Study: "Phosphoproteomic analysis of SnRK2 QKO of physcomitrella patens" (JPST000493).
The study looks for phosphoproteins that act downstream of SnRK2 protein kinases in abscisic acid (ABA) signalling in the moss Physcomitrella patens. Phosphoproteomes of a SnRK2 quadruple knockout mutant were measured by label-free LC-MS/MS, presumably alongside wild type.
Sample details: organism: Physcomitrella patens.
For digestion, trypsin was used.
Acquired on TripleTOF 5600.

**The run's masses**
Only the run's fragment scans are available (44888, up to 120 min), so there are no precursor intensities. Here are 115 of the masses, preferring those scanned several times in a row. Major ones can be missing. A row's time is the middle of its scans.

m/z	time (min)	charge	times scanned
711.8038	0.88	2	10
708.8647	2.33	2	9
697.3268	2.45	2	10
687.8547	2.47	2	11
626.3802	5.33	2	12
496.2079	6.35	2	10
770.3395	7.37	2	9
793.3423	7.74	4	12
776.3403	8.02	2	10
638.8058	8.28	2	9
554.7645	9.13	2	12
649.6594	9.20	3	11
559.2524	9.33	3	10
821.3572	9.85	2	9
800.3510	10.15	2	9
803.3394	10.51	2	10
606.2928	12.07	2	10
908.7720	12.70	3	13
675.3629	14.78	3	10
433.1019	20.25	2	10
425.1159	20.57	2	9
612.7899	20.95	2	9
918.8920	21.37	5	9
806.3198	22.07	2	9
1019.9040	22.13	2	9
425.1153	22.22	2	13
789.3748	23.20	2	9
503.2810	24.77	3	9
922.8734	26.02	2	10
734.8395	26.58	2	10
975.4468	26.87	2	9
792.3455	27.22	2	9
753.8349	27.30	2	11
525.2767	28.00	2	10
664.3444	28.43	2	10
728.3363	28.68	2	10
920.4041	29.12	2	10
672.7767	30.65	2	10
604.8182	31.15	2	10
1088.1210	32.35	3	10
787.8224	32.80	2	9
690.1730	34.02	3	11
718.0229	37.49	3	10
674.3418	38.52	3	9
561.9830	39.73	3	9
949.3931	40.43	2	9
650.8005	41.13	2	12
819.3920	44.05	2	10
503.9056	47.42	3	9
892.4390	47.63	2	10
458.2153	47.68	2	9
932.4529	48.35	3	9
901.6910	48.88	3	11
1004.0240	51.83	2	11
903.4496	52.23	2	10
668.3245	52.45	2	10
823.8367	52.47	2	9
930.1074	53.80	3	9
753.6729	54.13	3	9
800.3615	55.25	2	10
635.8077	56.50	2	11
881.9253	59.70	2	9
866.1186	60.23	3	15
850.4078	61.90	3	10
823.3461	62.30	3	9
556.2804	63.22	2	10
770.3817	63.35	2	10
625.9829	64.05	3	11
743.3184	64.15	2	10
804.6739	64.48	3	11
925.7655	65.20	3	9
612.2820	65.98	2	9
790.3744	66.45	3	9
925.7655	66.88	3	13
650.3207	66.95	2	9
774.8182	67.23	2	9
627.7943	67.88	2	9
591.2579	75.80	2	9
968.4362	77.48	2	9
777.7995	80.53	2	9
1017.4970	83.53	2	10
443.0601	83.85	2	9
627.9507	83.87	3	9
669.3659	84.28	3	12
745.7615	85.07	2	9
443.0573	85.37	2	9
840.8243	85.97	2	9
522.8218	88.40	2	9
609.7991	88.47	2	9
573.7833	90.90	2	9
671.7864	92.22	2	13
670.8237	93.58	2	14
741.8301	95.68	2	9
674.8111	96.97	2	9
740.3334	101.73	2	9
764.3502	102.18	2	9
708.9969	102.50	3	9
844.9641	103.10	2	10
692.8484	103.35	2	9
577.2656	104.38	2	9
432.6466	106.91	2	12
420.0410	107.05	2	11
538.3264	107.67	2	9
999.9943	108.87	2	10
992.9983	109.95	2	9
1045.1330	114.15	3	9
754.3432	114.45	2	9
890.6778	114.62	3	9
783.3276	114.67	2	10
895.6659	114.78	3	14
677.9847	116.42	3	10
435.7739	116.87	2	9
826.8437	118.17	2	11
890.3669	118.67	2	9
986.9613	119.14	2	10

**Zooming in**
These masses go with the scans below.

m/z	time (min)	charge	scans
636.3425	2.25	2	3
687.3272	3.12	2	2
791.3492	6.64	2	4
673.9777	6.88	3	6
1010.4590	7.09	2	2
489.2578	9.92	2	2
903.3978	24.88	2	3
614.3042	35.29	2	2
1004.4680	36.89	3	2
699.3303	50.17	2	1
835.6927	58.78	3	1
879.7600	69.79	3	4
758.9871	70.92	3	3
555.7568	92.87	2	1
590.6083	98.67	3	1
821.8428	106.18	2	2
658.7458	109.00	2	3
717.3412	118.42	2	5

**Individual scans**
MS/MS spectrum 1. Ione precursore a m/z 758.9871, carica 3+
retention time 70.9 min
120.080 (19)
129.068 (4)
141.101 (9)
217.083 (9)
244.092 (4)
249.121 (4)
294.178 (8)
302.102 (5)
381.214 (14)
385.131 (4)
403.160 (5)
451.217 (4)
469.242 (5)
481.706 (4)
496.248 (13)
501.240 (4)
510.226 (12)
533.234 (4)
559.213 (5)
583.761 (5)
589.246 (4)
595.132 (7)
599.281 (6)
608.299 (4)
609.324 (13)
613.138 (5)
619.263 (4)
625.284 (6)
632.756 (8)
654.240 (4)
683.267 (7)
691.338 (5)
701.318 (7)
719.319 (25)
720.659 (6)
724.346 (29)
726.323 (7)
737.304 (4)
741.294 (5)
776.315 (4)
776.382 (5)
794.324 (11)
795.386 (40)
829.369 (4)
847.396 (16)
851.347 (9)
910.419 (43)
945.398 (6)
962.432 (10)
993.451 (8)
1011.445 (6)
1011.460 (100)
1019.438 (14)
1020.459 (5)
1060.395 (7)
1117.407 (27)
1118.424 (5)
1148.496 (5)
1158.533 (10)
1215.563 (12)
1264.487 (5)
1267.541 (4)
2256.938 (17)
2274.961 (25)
Leading candidate: S[Phospho]VGKDSYGADGFTDADLDSFK - medium / SVGKDS[Phospho]YGADGFTDADLDSFK - very low
The peaks do not settle the modification site.
Peak identities (first sequence):
  1011.460 y9
  910.419 y8
  795.386 y7
  724.346 y6
  1117.407 b11
  120.080 immonium F
  847.396 b9-98
  381.214 y3
  1019.438 b11-98
  496.248 y4
  609.324 y5
  510.226 b11-98(2+)
  1215.563 y11
  962.432 b10-98
  1158.533 y10
  217.083 TD internal
  993.451 y9-18
  294.178 y2
  632.756 b12(2+)
  1060.395 b10
  683.267 b13(2+)
  701.318 y13(2+)
  726.323 precursor-98(3+)
  599.281 y11-18(2+)
  1264.487 b12
  469.242 b5-98
  559.213 b11(2+)
  583.761 b12-98(2+)
  776.315 b15(2+)
  654.240 b6
  244.092 GAD internal
  481.706 b10-98(2+)
  249.121 FT internal
  1267.541 b13-98

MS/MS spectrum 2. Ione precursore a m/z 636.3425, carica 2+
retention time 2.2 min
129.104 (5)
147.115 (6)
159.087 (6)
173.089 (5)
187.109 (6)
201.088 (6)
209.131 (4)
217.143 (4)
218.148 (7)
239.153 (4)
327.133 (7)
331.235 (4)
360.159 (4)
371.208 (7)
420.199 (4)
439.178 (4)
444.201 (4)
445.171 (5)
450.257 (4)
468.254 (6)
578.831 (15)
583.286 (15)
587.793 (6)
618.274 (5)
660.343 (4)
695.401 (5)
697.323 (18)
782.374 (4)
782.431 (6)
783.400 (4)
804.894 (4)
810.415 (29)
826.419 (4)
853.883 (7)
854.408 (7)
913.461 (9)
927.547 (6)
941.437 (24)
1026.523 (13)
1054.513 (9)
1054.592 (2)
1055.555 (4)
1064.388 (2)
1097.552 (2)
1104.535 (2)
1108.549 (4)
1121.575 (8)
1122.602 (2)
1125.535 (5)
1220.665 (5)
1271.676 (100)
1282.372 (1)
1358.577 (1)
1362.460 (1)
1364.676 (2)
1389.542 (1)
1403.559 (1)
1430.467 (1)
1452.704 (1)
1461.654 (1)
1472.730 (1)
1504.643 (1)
Leading candidate: DVRPDNIMIAK - high
Peak identities:
  1271.676 precursor
  810.415 b7
  941.437 b8
  697.323 b6
  578.831 y10(2+)
  583.286 b5
  913.461 a8
  218.148 y2
  327.133 PDN internal
  371.208 b3
  468.254 b4
  147.115 y1
  187.109 a2
  129.104 y1-18
  331.235 y3
  1108.549 b10-17

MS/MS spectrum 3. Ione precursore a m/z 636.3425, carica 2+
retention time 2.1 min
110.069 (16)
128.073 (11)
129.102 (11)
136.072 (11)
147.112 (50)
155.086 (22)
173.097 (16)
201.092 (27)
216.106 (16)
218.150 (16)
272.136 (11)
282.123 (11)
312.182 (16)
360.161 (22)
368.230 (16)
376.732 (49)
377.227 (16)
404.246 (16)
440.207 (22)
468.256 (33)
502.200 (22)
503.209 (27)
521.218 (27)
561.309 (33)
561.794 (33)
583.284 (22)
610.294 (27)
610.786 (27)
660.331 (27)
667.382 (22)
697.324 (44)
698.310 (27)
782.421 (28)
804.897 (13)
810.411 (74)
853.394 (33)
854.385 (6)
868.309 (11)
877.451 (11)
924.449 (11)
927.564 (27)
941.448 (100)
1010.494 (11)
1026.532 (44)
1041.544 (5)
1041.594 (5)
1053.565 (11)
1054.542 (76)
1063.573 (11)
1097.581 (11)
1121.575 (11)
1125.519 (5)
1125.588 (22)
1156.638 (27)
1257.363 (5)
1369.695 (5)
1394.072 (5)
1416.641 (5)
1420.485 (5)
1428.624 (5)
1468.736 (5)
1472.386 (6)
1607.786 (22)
Same precursor as scan 2 and at about the same time. Recurring here: scan 2's b4, b5, b6, b7, b8, y1 and y2.
Leading candidate: DVRPDNIMIAK - high
Peak identities:
  941.448 b8
  1054.542 b9
  810.411 b7
  147.112 y1
  697.324 b6
  468.256 b4
  1156.638 y10
  583.284 b5
  218.150 y2
  129.102 y1-18

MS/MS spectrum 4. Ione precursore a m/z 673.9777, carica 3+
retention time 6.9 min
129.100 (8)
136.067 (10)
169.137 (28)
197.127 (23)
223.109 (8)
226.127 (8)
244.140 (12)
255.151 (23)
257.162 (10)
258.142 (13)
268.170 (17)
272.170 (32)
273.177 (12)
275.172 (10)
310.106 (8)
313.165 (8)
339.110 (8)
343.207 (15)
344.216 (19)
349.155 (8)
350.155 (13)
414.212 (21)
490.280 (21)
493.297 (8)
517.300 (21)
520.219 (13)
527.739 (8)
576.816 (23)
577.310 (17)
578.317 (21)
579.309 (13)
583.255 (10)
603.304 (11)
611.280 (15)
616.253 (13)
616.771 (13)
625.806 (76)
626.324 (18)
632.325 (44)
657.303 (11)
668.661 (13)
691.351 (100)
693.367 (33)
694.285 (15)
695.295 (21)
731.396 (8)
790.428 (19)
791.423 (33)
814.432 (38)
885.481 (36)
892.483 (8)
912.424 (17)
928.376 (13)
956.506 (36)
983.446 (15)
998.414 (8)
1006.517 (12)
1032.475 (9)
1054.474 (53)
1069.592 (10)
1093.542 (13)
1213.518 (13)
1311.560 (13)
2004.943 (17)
Leading candidate: RSS[Phospho]TVTSESNTVNSFAPR - low / RSSTVTS[Phospho]ESNTVNSFAPR - very low / RSST[Phospho]VTSESNTVNSFAPR - very low / RS[Phospho]STVTSESNTVNSFAPR - very low
The peaks do not settle the modification site.
Peak identities (first sequence):
  691.351 y6
  272.170 y2
  414.212 b4-98
  490.280 y4
  790.428 y7
  577.310 y5
  343.207 y3
  694.285 b6-18
  928.376 b8
  1311.560 b12-18
  244.140 b2
  226.127 b2-18
  313.165 b3-98

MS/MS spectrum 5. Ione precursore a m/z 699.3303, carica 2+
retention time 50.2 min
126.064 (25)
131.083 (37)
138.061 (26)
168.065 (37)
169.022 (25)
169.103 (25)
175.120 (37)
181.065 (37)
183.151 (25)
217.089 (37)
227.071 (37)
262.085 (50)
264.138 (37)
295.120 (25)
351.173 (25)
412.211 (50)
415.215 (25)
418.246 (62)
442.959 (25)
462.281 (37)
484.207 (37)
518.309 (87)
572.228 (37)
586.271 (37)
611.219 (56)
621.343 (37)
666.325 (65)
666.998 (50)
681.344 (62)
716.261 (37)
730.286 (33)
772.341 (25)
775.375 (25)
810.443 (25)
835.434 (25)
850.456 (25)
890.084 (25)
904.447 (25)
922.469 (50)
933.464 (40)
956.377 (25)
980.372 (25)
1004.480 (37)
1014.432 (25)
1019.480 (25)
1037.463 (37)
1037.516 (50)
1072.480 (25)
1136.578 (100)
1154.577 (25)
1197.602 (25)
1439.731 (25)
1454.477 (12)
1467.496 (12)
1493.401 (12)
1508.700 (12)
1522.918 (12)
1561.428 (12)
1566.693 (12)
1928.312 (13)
Leading candidate: NM[Oxidation]VDSMSVPVFR - high
Peak identities:
  1136.578 y10
  518.309 y4
  262.085 b2
  922.469 y8
  1037.516 y9
  175.120 y1
  835.434 y7
  1019.480 y9-18

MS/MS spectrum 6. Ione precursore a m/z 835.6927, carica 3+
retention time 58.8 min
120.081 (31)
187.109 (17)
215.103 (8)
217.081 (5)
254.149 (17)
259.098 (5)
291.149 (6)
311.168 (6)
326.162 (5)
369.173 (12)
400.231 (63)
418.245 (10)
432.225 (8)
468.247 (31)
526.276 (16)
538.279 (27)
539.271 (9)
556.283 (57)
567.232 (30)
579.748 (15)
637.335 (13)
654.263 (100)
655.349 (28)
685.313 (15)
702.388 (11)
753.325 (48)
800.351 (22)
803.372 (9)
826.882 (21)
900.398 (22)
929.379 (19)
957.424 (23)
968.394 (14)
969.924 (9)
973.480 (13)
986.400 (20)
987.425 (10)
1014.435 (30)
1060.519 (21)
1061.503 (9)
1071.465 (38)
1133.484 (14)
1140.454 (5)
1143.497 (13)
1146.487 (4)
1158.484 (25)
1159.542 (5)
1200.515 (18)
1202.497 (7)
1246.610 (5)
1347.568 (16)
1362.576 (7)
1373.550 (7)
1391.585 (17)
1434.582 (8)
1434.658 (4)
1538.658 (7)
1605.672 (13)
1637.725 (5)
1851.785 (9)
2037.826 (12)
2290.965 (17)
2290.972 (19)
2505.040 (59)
Leading candidate: DVPGVGSGTEDEGFSGGGFVSS[Phospho]PQR - high
Peak identities:
  654.263 y5
  400.231 y3
  556.283 y5-98
  753.325 y6
  1071.465 y10
  120.081 immonium F
  468.247 b5
  1014.435 b11
  567.232 y4
  655.349 y6-98
  1158.484 y11
  957.424 y8
  900.398 y7
  1060.519 y11-98
  1200.515 b13
  254.149 VPG internal
  187.109 a2
  2290.965 y23
  1347.568 b14
  579.748 y11(2+)
  973.480 y10-98
  1143.497 b12
  1605.672 b18
  369.173 b4
  2037.826 y20
  1851.785 b20
  1434.582 b15
  215.103 b2
  1362.576 y13
  1637.725 y16-98

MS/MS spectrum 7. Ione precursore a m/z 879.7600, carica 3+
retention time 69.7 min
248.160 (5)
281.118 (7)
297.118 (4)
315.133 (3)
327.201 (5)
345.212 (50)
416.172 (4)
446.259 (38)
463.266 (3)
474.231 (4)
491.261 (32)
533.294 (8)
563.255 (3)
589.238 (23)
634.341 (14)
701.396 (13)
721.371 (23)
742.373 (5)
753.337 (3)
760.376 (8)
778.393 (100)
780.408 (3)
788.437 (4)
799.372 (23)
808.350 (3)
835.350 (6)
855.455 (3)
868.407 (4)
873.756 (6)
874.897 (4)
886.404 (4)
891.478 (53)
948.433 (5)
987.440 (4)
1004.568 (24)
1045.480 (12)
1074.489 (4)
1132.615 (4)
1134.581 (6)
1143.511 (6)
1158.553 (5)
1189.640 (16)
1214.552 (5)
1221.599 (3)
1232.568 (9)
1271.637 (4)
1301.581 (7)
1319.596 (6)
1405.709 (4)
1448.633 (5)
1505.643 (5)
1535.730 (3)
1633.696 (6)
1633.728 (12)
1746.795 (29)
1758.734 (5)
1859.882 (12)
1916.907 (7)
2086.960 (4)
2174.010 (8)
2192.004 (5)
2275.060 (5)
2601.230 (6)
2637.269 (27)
Leading candidate: GPGS[Phospho]PLPISTSSASEGQLLGSTSTPTK - high
Peak identities:
  778.393 y8
  891.478 y9
  345.212 y3
  446.259 y4
  491.261 b6-98
  1746.795 b18
  2637.269 precursor
  1004.568 y10
  721.371 y7
  589.238 b6
  799.372 b8
  1189.640 y12
  634.341 y6
  701.396 b8-98
  1859.882 b19
  1232.568 b13
  2174.010 b23-18
  760.376 y8-18
  533.294 y5
  1301.581 b14-18
  1916.907 b20
  1633.696 b17
  1143.511 b12-18
  1319.596 b14
  873.756 precursor-18(3+)
  1134.581 b13-98
  2275.060 b24-18
  248.160 y2
  1505.643 b16
  1214.552 b13-18
  2192.004 b23
  1448.633 b15
  327.201 y3-18
  2086.960 b22-18
  886.404 b9
  1132.615 y11
  1074.489 b11
  1405.709 y14
  788.437 b9-98
  868.407 b9-18
  987.440 b10
  1221.599 b14-98
  1535.730 b17-98

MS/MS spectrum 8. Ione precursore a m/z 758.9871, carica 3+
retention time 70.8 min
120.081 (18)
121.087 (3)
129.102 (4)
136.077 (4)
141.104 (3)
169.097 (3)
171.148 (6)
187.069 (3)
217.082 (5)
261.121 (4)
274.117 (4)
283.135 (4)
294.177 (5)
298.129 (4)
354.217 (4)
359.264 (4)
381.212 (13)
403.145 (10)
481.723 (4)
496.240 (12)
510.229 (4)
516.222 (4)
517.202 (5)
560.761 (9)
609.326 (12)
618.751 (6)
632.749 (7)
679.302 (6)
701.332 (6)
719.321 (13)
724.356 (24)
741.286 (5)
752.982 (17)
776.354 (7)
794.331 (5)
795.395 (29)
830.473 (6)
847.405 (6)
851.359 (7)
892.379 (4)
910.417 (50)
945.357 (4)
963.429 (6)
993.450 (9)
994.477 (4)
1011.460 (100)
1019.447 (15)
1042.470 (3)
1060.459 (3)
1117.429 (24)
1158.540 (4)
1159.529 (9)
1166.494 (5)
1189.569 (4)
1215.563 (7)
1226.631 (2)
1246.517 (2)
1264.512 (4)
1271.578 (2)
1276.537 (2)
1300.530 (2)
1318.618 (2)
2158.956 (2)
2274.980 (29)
Leading candidate: S[Phospho]VGKDSYGADGFTDADLDSFK - medium / SVGKDS[Phospho]YGADGFTDADLDSFK - very low
The peaks do not settle the modification site.
Peak identities (first sequence):
  1011.460 y9
  910.417 y8
  795.395 y7
  1117.429 b11
  724.356 y6
  120.081 immonium F
  752.982 precursor-18(3+)
  1019.447 b11-98
  381.212 y3
  496.240 y4
  609.326 y5
  403.145 TDAD internal
  993.450 y9-18
  632.749 b12(2+)
  1215.563 y11
  776.354 b8-98
  847.405 b9-98
  217.082 TD internal
  294.177 y2
  1166.494 b12-98
  1158.540 y10
  129.102 y1-18
  136.077 immonium Y
  354.217 b4-98
  481.723 b10-98(2+)
  510.229 b11-98(2+)
  945.357 b9
  1264.512 b12
  169.097 b2-98

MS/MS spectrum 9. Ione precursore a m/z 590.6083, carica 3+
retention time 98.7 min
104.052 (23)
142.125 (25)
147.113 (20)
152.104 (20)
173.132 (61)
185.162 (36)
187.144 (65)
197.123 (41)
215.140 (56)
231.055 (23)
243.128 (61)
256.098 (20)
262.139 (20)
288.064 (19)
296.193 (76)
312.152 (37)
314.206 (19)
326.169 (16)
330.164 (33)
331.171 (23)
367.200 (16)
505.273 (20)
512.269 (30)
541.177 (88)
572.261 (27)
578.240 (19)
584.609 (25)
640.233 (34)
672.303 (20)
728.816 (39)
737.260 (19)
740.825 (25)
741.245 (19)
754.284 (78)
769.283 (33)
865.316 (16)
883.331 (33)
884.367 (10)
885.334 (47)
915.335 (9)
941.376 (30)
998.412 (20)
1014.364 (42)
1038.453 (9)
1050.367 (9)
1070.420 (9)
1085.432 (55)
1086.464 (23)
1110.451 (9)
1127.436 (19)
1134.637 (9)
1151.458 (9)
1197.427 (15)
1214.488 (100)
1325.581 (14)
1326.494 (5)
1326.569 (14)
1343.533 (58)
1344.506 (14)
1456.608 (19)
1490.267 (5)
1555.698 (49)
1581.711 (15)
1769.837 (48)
Leading candidate: ITVIESLMNVC[Glutathione]DK - fairly high
Peak identities:
  1214.488 y8
  296.193 b3-18
  187.144 a2
  1343.533 y9
  215.140 b2
  1555.698 y11
  1014.364 y6
  728.816 y10(2+)
  769.283 y4
  883.331 y5
  584.609 precursor-18(3+)
  104.052 immonium M
  147.113 y1
  262.139 y2
  1456.608 y10
  314.206 b3
  1127.436 y7
  865.316 y5-18
  1326.494 y9-17

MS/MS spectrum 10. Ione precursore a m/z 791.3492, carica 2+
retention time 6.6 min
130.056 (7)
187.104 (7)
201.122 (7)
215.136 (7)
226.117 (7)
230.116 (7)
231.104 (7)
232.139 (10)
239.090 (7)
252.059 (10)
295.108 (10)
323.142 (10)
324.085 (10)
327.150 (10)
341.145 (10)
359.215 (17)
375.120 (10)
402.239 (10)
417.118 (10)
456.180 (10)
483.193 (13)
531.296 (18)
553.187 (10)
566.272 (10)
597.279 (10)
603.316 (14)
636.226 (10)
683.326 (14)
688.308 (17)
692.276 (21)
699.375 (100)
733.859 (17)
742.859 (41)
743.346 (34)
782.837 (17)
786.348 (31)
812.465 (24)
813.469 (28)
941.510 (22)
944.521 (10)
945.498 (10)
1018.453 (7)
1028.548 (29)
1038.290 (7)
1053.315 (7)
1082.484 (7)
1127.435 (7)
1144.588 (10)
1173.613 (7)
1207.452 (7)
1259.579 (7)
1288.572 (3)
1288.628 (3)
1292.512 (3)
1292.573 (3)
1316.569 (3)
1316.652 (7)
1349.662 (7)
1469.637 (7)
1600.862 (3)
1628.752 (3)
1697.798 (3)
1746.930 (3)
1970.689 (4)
Leading candidate: S[Phospho]VGDDSELPAEGVAR - fairly high
Peak identities:
  699.375 y7
  1028.548 y10
  812.465 y8
  941.510 y9
  531.296 y5
  782.837 precursor-17(2+)
  402.239 y4
  341.145 b4-98
  456.180 b5-98
  226.117 b3-98
  1082.484 b11-98

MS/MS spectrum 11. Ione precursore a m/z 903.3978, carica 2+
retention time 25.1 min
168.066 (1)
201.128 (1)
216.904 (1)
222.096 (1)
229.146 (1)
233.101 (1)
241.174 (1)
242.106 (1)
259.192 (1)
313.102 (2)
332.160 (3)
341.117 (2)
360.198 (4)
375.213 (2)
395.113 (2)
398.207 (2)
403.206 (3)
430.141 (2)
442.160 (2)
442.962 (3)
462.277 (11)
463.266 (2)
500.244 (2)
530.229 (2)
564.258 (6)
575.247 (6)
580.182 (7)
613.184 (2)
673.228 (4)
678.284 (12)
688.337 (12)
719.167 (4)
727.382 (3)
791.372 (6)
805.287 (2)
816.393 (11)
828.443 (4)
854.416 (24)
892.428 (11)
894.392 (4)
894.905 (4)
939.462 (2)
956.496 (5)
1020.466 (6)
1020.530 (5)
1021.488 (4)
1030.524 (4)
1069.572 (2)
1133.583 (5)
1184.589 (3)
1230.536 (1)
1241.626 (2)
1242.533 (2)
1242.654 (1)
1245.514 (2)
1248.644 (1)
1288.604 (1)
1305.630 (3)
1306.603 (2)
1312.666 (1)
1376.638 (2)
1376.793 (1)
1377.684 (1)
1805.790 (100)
Leading candidate: VYS[Phospho]AGDIQTLNGM[Oxidation]QGR - high
Peak identities:
  1805.790 precursor
  854.416 precursor-98(2+)
  688.337 b7-98
  892.428 y8
  816.393 b8-98
  791.372 y7
  575.247 b6-98
  564.258 y5
  956.496 y9-64
  1133.583 y10
  894.392 precursor-18(2+)
  1030.524 b10-98
  360.198 y3
  673.228 b6
  403.206 b4-98
  1305.630 y12
  332.160 b3-98
  727.382 y7-64
  1242.533 b11
  1069.572 y10-64
  430.141 b3
  1241.626 y12-64
  1376.638 y13
  1288.604 y12-17
  1312.666 y13-64

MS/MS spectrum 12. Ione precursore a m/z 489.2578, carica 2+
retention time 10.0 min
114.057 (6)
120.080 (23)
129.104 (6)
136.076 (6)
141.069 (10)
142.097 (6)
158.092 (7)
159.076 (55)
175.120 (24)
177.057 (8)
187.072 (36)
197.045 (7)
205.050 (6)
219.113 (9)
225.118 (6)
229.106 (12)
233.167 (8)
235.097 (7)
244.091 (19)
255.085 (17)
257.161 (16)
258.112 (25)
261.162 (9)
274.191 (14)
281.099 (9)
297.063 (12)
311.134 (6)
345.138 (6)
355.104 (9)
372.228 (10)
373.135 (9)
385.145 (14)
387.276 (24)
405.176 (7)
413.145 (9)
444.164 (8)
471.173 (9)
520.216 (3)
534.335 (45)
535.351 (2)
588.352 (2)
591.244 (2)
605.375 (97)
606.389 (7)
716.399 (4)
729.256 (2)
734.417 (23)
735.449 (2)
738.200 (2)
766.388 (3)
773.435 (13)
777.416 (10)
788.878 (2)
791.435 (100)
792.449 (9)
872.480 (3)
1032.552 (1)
Leading candidate: DAGEAFIVR - high
Peak identities:
  791.435 y7
  605.375 y5
  159.076 a2
  534.335 y4
  187.072 b2
  387.276 y3
  175.120 y1
  734.417 y6
  120.080 immonium F
  244.091 b3
  257.161 y2-17
  274.191 y2
  773.435 y7-18
  219.113 AF internal
  373.135 b4
  444.164 b5
  158.092 y1-17
  405.176 GEAF internal
  345.138 a4
  716.399 y6-18
  588.352 y5-17
  591.244 b6

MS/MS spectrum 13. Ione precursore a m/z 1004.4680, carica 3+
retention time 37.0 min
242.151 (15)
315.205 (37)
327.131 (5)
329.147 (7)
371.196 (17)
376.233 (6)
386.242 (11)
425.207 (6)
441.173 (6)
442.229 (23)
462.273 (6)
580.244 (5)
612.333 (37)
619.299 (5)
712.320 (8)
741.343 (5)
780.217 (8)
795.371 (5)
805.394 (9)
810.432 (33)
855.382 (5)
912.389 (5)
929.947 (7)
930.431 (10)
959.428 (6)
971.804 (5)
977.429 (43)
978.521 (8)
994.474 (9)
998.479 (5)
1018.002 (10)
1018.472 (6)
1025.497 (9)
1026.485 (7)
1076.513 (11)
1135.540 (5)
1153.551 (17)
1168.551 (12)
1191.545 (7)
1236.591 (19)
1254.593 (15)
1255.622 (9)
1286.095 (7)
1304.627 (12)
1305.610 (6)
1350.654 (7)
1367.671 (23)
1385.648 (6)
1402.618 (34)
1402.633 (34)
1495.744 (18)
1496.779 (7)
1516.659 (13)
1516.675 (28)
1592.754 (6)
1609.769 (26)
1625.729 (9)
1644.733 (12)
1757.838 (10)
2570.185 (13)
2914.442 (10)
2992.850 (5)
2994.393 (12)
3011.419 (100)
Leading candidate: LQEAPSDNGLQTLQNPNDVS[Phospho]PTPEAPAK - fairly high
Peak identities:
  3011.419 precursor
  977.429 y9
  315.205 y3
  612.333 y6
  1402.618 y13
  810.432 y8
  1516.675 y14
  1609.769 b15
  1367.671 b13
  442.229 b4
  1236.591 b12-18
  1495.744 b14
  1153.551 b11
  371.196 b3
  242.151 b2
  1254.593 b12
  2570.185 y24
  1304.627 y13-98
  1644.733 y15
  1076.513 y10
  386.242 y4
  1757.838 y16
  1025.497 b10
  978.521 y10-98
  329.147 QEA internal
  1191.545 y11
  929.947 y17(2+)
  1350.654 b13-17
  959.428 y9-18
  1385.648 y26(2+)
  425.207 b4-17
  441.173 NPND internal
  1592.754 b15-17
  912.389 b9
  1135.540 b11-18
  741.343 b7
  998.479 precursor-18(3+)
  327.131 PND internal
  855.382 b8
  971.804 precursor-98(3+)

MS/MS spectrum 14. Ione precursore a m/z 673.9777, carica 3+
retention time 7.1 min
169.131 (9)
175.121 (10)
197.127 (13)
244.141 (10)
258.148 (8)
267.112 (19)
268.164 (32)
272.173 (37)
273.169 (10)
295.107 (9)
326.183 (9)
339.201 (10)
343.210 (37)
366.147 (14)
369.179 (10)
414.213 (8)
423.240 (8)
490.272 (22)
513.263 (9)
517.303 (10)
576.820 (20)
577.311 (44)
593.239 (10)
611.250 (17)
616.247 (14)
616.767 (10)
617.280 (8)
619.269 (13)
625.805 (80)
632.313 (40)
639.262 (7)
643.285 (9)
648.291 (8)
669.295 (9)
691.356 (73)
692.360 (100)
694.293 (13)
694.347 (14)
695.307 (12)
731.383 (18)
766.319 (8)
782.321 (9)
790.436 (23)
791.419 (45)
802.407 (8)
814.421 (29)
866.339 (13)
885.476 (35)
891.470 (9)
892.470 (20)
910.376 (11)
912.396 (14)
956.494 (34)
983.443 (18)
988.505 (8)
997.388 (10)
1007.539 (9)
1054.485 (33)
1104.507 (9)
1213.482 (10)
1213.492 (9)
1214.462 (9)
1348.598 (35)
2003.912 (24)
Leading candidate: RSS[Phospho]TVTSESNTVNSFAPR - medium / RSST[Phospho]VTSESNTVNSFAPR - very low / RS[Phospho]STVTSESNTVNSFAPR - very low
The peaks do not settle the modification site.
Peak identities (first sequence):
  691.356 y6
  577.311 y5
  272.173 y2
  343.210 y3
  611.250 b5
  694.293 b6-18
  910.376 b8-18
  175.121 y1
  1213.482 b11-17
  593.239 b5-18
  244.141 b2
  326.183 y3-17
  891.470 y8
  782.321 b7-17
  414.213 b4-98

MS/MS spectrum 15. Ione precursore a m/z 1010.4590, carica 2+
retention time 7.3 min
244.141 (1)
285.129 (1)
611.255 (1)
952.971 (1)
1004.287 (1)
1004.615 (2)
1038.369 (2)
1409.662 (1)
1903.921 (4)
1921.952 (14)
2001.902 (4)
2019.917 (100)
Leading candidate: RSS[Phospho]TVTSESNTVNSFAPR - low / RSST[Phospho]VTSESNTVNSFAPR - very low / RS[Phospho]STVTSESNTVNSFAPR - very low
The peaks do not settle the modification site.
Peak identities (first sequence):
  2019.917 precursor
  244.141 b2
  611.255 b5
  1409.662 y13

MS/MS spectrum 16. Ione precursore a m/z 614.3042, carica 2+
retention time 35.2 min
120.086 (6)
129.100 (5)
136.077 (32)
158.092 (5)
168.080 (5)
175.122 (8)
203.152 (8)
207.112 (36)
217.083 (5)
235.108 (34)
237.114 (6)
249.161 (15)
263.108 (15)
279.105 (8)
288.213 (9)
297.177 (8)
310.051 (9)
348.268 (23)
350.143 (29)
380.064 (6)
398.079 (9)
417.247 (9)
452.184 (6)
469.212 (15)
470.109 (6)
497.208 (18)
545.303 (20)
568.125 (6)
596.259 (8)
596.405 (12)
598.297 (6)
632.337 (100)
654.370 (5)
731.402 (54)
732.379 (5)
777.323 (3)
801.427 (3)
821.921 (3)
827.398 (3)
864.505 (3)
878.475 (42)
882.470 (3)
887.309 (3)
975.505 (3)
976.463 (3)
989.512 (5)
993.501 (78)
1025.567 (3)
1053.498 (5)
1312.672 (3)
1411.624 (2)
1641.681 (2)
Leading candidate: AYDFVSQEIR - high
Peak identities:
  632.337 y5
  993.501 y8
  731.402 y6
  878.475 y7
  207.112 a2
  235.108 b2
  136.077 immonium Y
  545.303 y4
  497.208 b4
  469.212 a4
  417.247 y3
  175.122 y1
  158.092 y1-17
  1053.498 b9
  975.505 y8-18
  976.463 y8-17

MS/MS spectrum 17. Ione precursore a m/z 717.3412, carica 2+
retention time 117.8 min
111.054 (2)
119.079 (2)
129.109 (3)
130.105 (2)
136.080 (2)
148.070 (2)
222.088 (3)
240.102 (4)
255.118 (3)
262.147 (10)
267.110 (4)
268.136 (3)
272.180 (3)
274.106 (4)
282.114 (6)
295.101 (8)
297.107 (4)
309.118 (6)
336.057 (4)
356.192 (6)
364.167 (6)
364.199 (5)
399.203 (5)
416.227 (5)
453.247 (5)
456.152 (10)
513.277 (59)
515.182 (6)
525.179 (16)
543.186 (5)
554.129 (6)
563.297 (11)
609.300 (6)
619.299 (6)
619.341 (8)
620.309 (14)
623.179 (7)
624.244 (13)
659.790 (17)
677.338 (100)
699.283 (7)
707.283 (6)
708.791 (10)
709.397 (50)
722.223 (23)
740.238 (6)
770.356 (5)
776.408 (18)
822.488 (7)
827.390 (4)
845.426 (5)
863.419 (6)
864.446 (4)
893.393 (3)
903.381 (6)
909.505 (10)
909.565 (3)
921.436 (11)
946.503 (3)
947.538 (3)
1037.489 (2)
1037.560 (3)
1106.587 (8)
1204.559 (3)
Leading candidate: TQS[Phospho]GASLPVPPSGR - medium / T[Phospho]QSGASLPVPPSGR - very low
The peaks do not settle the modification site.
Peak identities (first sequence):
  513.277 y5
  709.397 y7
  525.179 b5
  909.505 y9
  1106.587 y12-98
  822.488 y8
  707.283 b7-18
  903.381 b9-18
  399.203 y4-17
  416.227 y4
  1204.559 y12
  1037.560 y11

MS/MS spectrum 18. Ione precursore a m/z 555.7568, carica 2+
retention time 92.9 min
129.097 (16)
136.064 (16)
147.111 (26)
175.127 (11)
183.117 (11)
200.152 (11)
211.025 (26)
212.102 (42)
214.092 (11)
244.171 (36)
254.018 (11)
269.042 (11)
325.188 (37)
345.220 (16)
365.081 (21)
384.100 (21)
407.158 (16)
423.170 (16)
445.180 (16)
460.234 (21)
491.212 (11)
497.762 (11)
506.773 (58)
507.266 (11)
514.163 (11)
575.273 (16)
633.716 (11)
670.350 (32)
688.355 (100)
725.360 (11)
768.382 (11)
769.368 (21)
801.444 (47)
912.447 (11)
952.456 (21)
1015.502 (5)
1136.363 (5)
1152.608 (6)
Leading candidate: T[Phospho]QIIDDTPK - high
Peak identities:
  688.355 y6
  506.773 precursor-98(2+)
  801.444 y7
  212.102 b2-98
  325.188 b3-98
  244.171 y2
  670.350 y6-18
  147.111 y1
  460.234 y4
  769.368 b7-98
  345.220 y3
  423.170 b3
  575.273 y5

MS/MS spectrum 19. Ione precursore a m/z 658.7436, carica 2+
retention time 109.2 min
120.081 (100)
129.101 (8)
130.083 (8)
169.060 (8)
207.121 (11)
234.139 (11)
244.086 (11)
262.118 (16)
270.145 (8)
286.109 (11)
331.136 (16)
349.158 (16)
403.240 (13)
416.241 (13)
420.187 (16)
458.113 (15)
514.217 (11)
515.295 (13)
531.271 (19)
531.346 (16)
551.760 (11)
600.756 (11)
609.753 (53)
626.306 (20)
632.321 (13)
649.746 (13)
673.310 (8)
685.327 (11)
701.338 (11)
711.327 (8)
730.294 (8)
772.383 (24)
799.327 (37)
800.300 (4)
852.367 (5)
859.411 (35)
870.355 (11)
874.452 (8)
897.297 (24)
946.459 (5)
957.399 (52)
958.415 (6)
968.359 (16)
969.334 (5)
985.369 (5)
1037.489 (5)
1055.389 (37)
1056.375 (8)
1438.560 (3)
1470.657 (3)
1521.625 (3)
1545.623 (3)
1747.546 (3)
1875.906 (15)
Leading candidate: GGFSAS[Phospho]TDS[Phospho]LSK - fairly high / GGFSAS[Phospho]TDSLS[Phospho]K - very low
The peaks do not settle the modification site.
Peak identities (first sequence):
  120.081 immonium F
  609.753 precursor-98(2+)
  957.399 y9-98
  799.327 y7-98
  897.297 y7
  531.271 y5-98
  262.118 b3
  331.136 b4-18
  420.187 b5
  649.746 precursor-18(2+)
  632.321 y6-98
  870.355 y8-98
  129.101 y1-18
  730.294 y6
  985.369 b10-98

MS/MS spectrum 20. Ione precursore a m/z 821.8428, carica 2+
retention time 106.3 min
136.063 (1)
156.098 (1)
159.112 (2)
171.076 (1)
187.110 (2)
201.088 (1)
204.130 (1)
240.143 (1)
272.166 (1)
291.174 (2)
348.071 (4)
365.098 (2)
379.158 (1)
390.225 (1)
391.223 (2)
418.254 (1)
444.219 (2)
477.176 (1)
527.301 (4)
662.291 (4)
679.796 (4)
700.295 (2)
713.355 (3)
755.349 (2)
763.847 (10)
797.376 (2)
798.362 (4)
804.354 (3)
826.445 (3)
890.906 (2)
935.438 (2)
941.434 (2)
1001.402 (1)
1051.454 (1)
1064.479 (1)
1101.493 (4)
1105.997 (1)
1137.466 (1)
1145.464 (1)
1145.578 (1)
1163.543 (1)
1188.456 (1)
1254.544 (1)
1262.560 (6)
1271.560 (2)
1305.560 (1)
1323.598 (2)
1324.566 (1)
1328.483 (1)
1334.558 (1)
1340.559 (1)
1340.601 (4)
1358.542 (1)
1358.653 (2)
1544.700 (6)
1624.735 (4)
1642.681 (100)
Leading candidate: SVSS[Phospho]TC[Carbamidomethyl]DLADHVSGK - very low / SVS[Phospho]STC[Carbamidomethyl]DLADHVSGK - very low / SVSST[Phospho]C[Carbamidomethyl]DLADHVSGK - very low / S[Phospho]VSSTC[Carbamidomethyl]DLADHVSGK - very low
The peaks do not settle the modification site.
Peak identities (first sequence):
  1642.681 precursor
  1101.493 y10
  527.301 y5
  679.796 y13-98(2+)
  713.355 y7
  826.445 y8
  1271.560 y12-98
  187.110 b2
  159.112 a2
  1254.544 b12-98

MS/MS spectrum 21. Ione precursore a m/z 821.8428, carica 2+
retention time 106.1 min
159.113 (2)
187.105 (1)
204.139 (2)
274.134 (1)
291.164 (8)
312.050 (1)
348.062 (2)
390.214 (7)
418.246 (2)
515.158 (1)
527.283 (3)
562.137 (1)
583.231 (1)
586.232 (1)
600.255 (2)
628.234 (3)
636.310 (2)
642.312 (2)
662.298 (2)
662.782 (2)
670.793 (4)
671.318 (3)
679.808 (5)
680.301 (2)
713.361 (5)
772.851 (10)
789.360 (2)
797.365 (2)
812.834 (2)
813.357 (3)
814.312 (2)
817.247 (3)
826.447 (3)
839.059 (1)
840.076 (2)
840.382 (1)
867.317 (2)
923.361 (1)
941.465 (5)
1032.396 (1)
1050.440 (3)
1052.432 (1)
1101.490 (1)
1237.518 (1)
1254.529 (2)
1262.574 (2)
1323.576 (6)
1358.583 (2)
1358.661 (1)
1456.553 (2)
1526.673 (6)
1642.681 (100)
Leading candidate: SVSS[Phospho]TC[Carbamidomethyl]DLADHVSGK - low / SVSST[Phospho]C[Carbamidomethyl]DLADHVSGK - very low / SVS[Phospho]STC[Carbamidomethyl]DLADHVSGK - very low
The peaks do not settle the modification site.
Peak identities (first sequence):
  772.851 precursor-98(2+)
  291.164 y3
  941.465 y9
  679.808 y13-98(2+)
  713.361 y7
  527.283 y5
  817.247 b7
  826.447 y8
  642.312 y6
  1456.553 y13
  812.834 precursor-18(2+)
  1358.583 y13-98
  159.113 a2
  1254.529 b12-98
  187.105 b2
  274.134 b3
  1101.490 y10

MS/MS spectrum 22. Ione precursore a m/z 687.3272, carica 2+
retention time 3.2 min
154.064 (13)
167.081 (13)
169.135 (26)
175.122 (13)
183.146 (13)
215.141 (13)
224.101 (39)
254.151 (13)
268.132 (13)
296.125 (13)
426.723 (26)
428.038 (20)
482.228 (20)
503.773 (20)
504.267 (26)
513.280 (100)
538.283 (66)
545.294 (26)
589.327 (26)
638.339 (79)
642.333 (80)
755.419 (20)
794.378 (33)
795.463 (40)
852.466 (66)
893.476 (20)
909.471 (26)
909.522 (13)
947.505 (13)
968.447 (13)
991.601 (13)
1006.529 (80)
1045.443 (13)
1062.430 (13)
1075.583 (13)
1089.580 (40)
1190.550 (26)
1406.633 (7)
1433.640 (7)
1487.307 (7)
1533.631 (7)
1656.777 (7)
Leading candidate: SLS[Phospho]PGPIEPSPGR - fairly high
Peak identities:
  513.280 y5
  642.333 y6
  1006.529 y10
  638.339 precursor-98(2+)
  538.283 y11-98(2+)
  852.466 y8
  909.471 y9
  503.773 y10(2+)
  755.419 y7
  175.122 y1
  947.505 b10-98
  1045.443 b10

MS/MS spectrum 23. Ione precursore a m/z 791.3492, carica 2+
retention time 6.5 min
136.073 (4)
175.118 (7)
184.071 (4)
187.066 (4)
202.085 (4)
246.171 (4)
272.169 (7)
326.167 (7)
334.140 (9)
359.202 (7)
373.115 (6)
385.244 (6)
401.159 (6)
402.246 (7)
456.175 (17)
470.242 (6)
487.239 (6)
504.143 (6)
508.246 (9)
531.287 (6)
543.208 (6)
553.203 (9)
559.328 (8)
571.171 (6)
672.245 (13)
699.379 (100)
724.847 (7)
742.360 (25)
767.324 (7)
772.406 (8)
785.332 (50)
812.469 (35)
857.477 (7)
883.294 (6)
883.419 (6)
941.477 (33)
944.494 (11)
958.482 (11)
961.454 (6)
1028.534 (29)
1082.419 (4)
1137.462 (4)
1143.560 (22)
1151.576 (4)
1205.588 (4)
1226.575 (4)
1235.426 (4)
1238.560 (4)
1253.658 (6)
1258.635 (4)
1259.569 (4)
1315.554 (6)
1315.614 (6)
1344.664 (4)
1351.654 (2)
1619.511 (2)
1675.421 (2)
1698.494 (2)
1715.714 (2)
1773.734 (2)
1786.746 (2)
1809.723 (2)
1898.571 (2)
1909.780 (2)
The same precursor as scan 10 and at about the same time. Shared peaks include scan 10's y4, y5, y7, y8 and y10.
Leading candidate: S[Phospho]VGDDSELPAEGVAR - fairly high
Peak identities:
  699.379 y7
  785.332 b8-98
  812.469 y8
  1028.534 y10
  742.360 precursor-98(2+)
  1143.560 y11
  456.175 b5-98
  672.245 b7-98
  175.118 y1
  402.246 y4
  531.287 y5
  543.208 b6-98
  883.294 b8
  1315.614 y13
  1238.560 b13-98

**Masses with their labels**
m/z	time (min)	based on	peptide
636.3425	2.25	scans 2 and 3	DVRPDNIMIAK
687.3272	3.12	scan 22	SLS[Phospho]PGPIEPSPGR
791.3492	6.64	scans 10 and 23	S[Phospho]VGDDSELPAEGVAR
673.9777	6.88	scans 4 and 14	RSS[Phospho]TVTSESNTVNSFAPR (site uncertain)
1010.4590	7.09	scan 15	RSS[Phospho]TVTSESNTVNSFAPR (only a guess)
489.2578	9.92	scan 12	DAGEAFIVR
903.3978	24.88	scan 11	VYS[Phospho]AGDIQTLNGM[Oxidation]QGR
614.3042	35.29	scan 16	AYDFVSQEIR
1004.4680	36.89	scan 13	LQEAPSDNGLQTLQNPNDVS[Phospho]PTPEAPAK
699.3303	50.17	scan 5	NM[Oxidation]VDSMSVPVFR
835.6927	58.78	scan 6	DVPGVGSGTEDEGFSGGGFVSS[Phospho]PQR
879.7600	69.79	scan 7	GPGS[Phospho]PLPISTSSASEGQLLGSTSTPTK
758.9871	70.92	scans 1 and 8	S[Phospho]VGKDSYGADGFTDADLDSFK (site uncertain)
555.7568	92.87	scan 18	T[Phospho]QIIDDTPK
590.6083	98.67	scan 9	ITVIESLMNVC[Glutathione]DK
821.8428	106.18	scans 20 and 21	SVSS[Phospho]TC[Carbamidomethyl]DLADHVSGK (site uncertain)
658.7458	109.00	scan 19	GGFSAS[Phospho]TDS[Phospho]LSK (site uncertain)
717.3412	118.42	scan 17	TQS[Phospho]GASLPVPPSGR (site uncertain)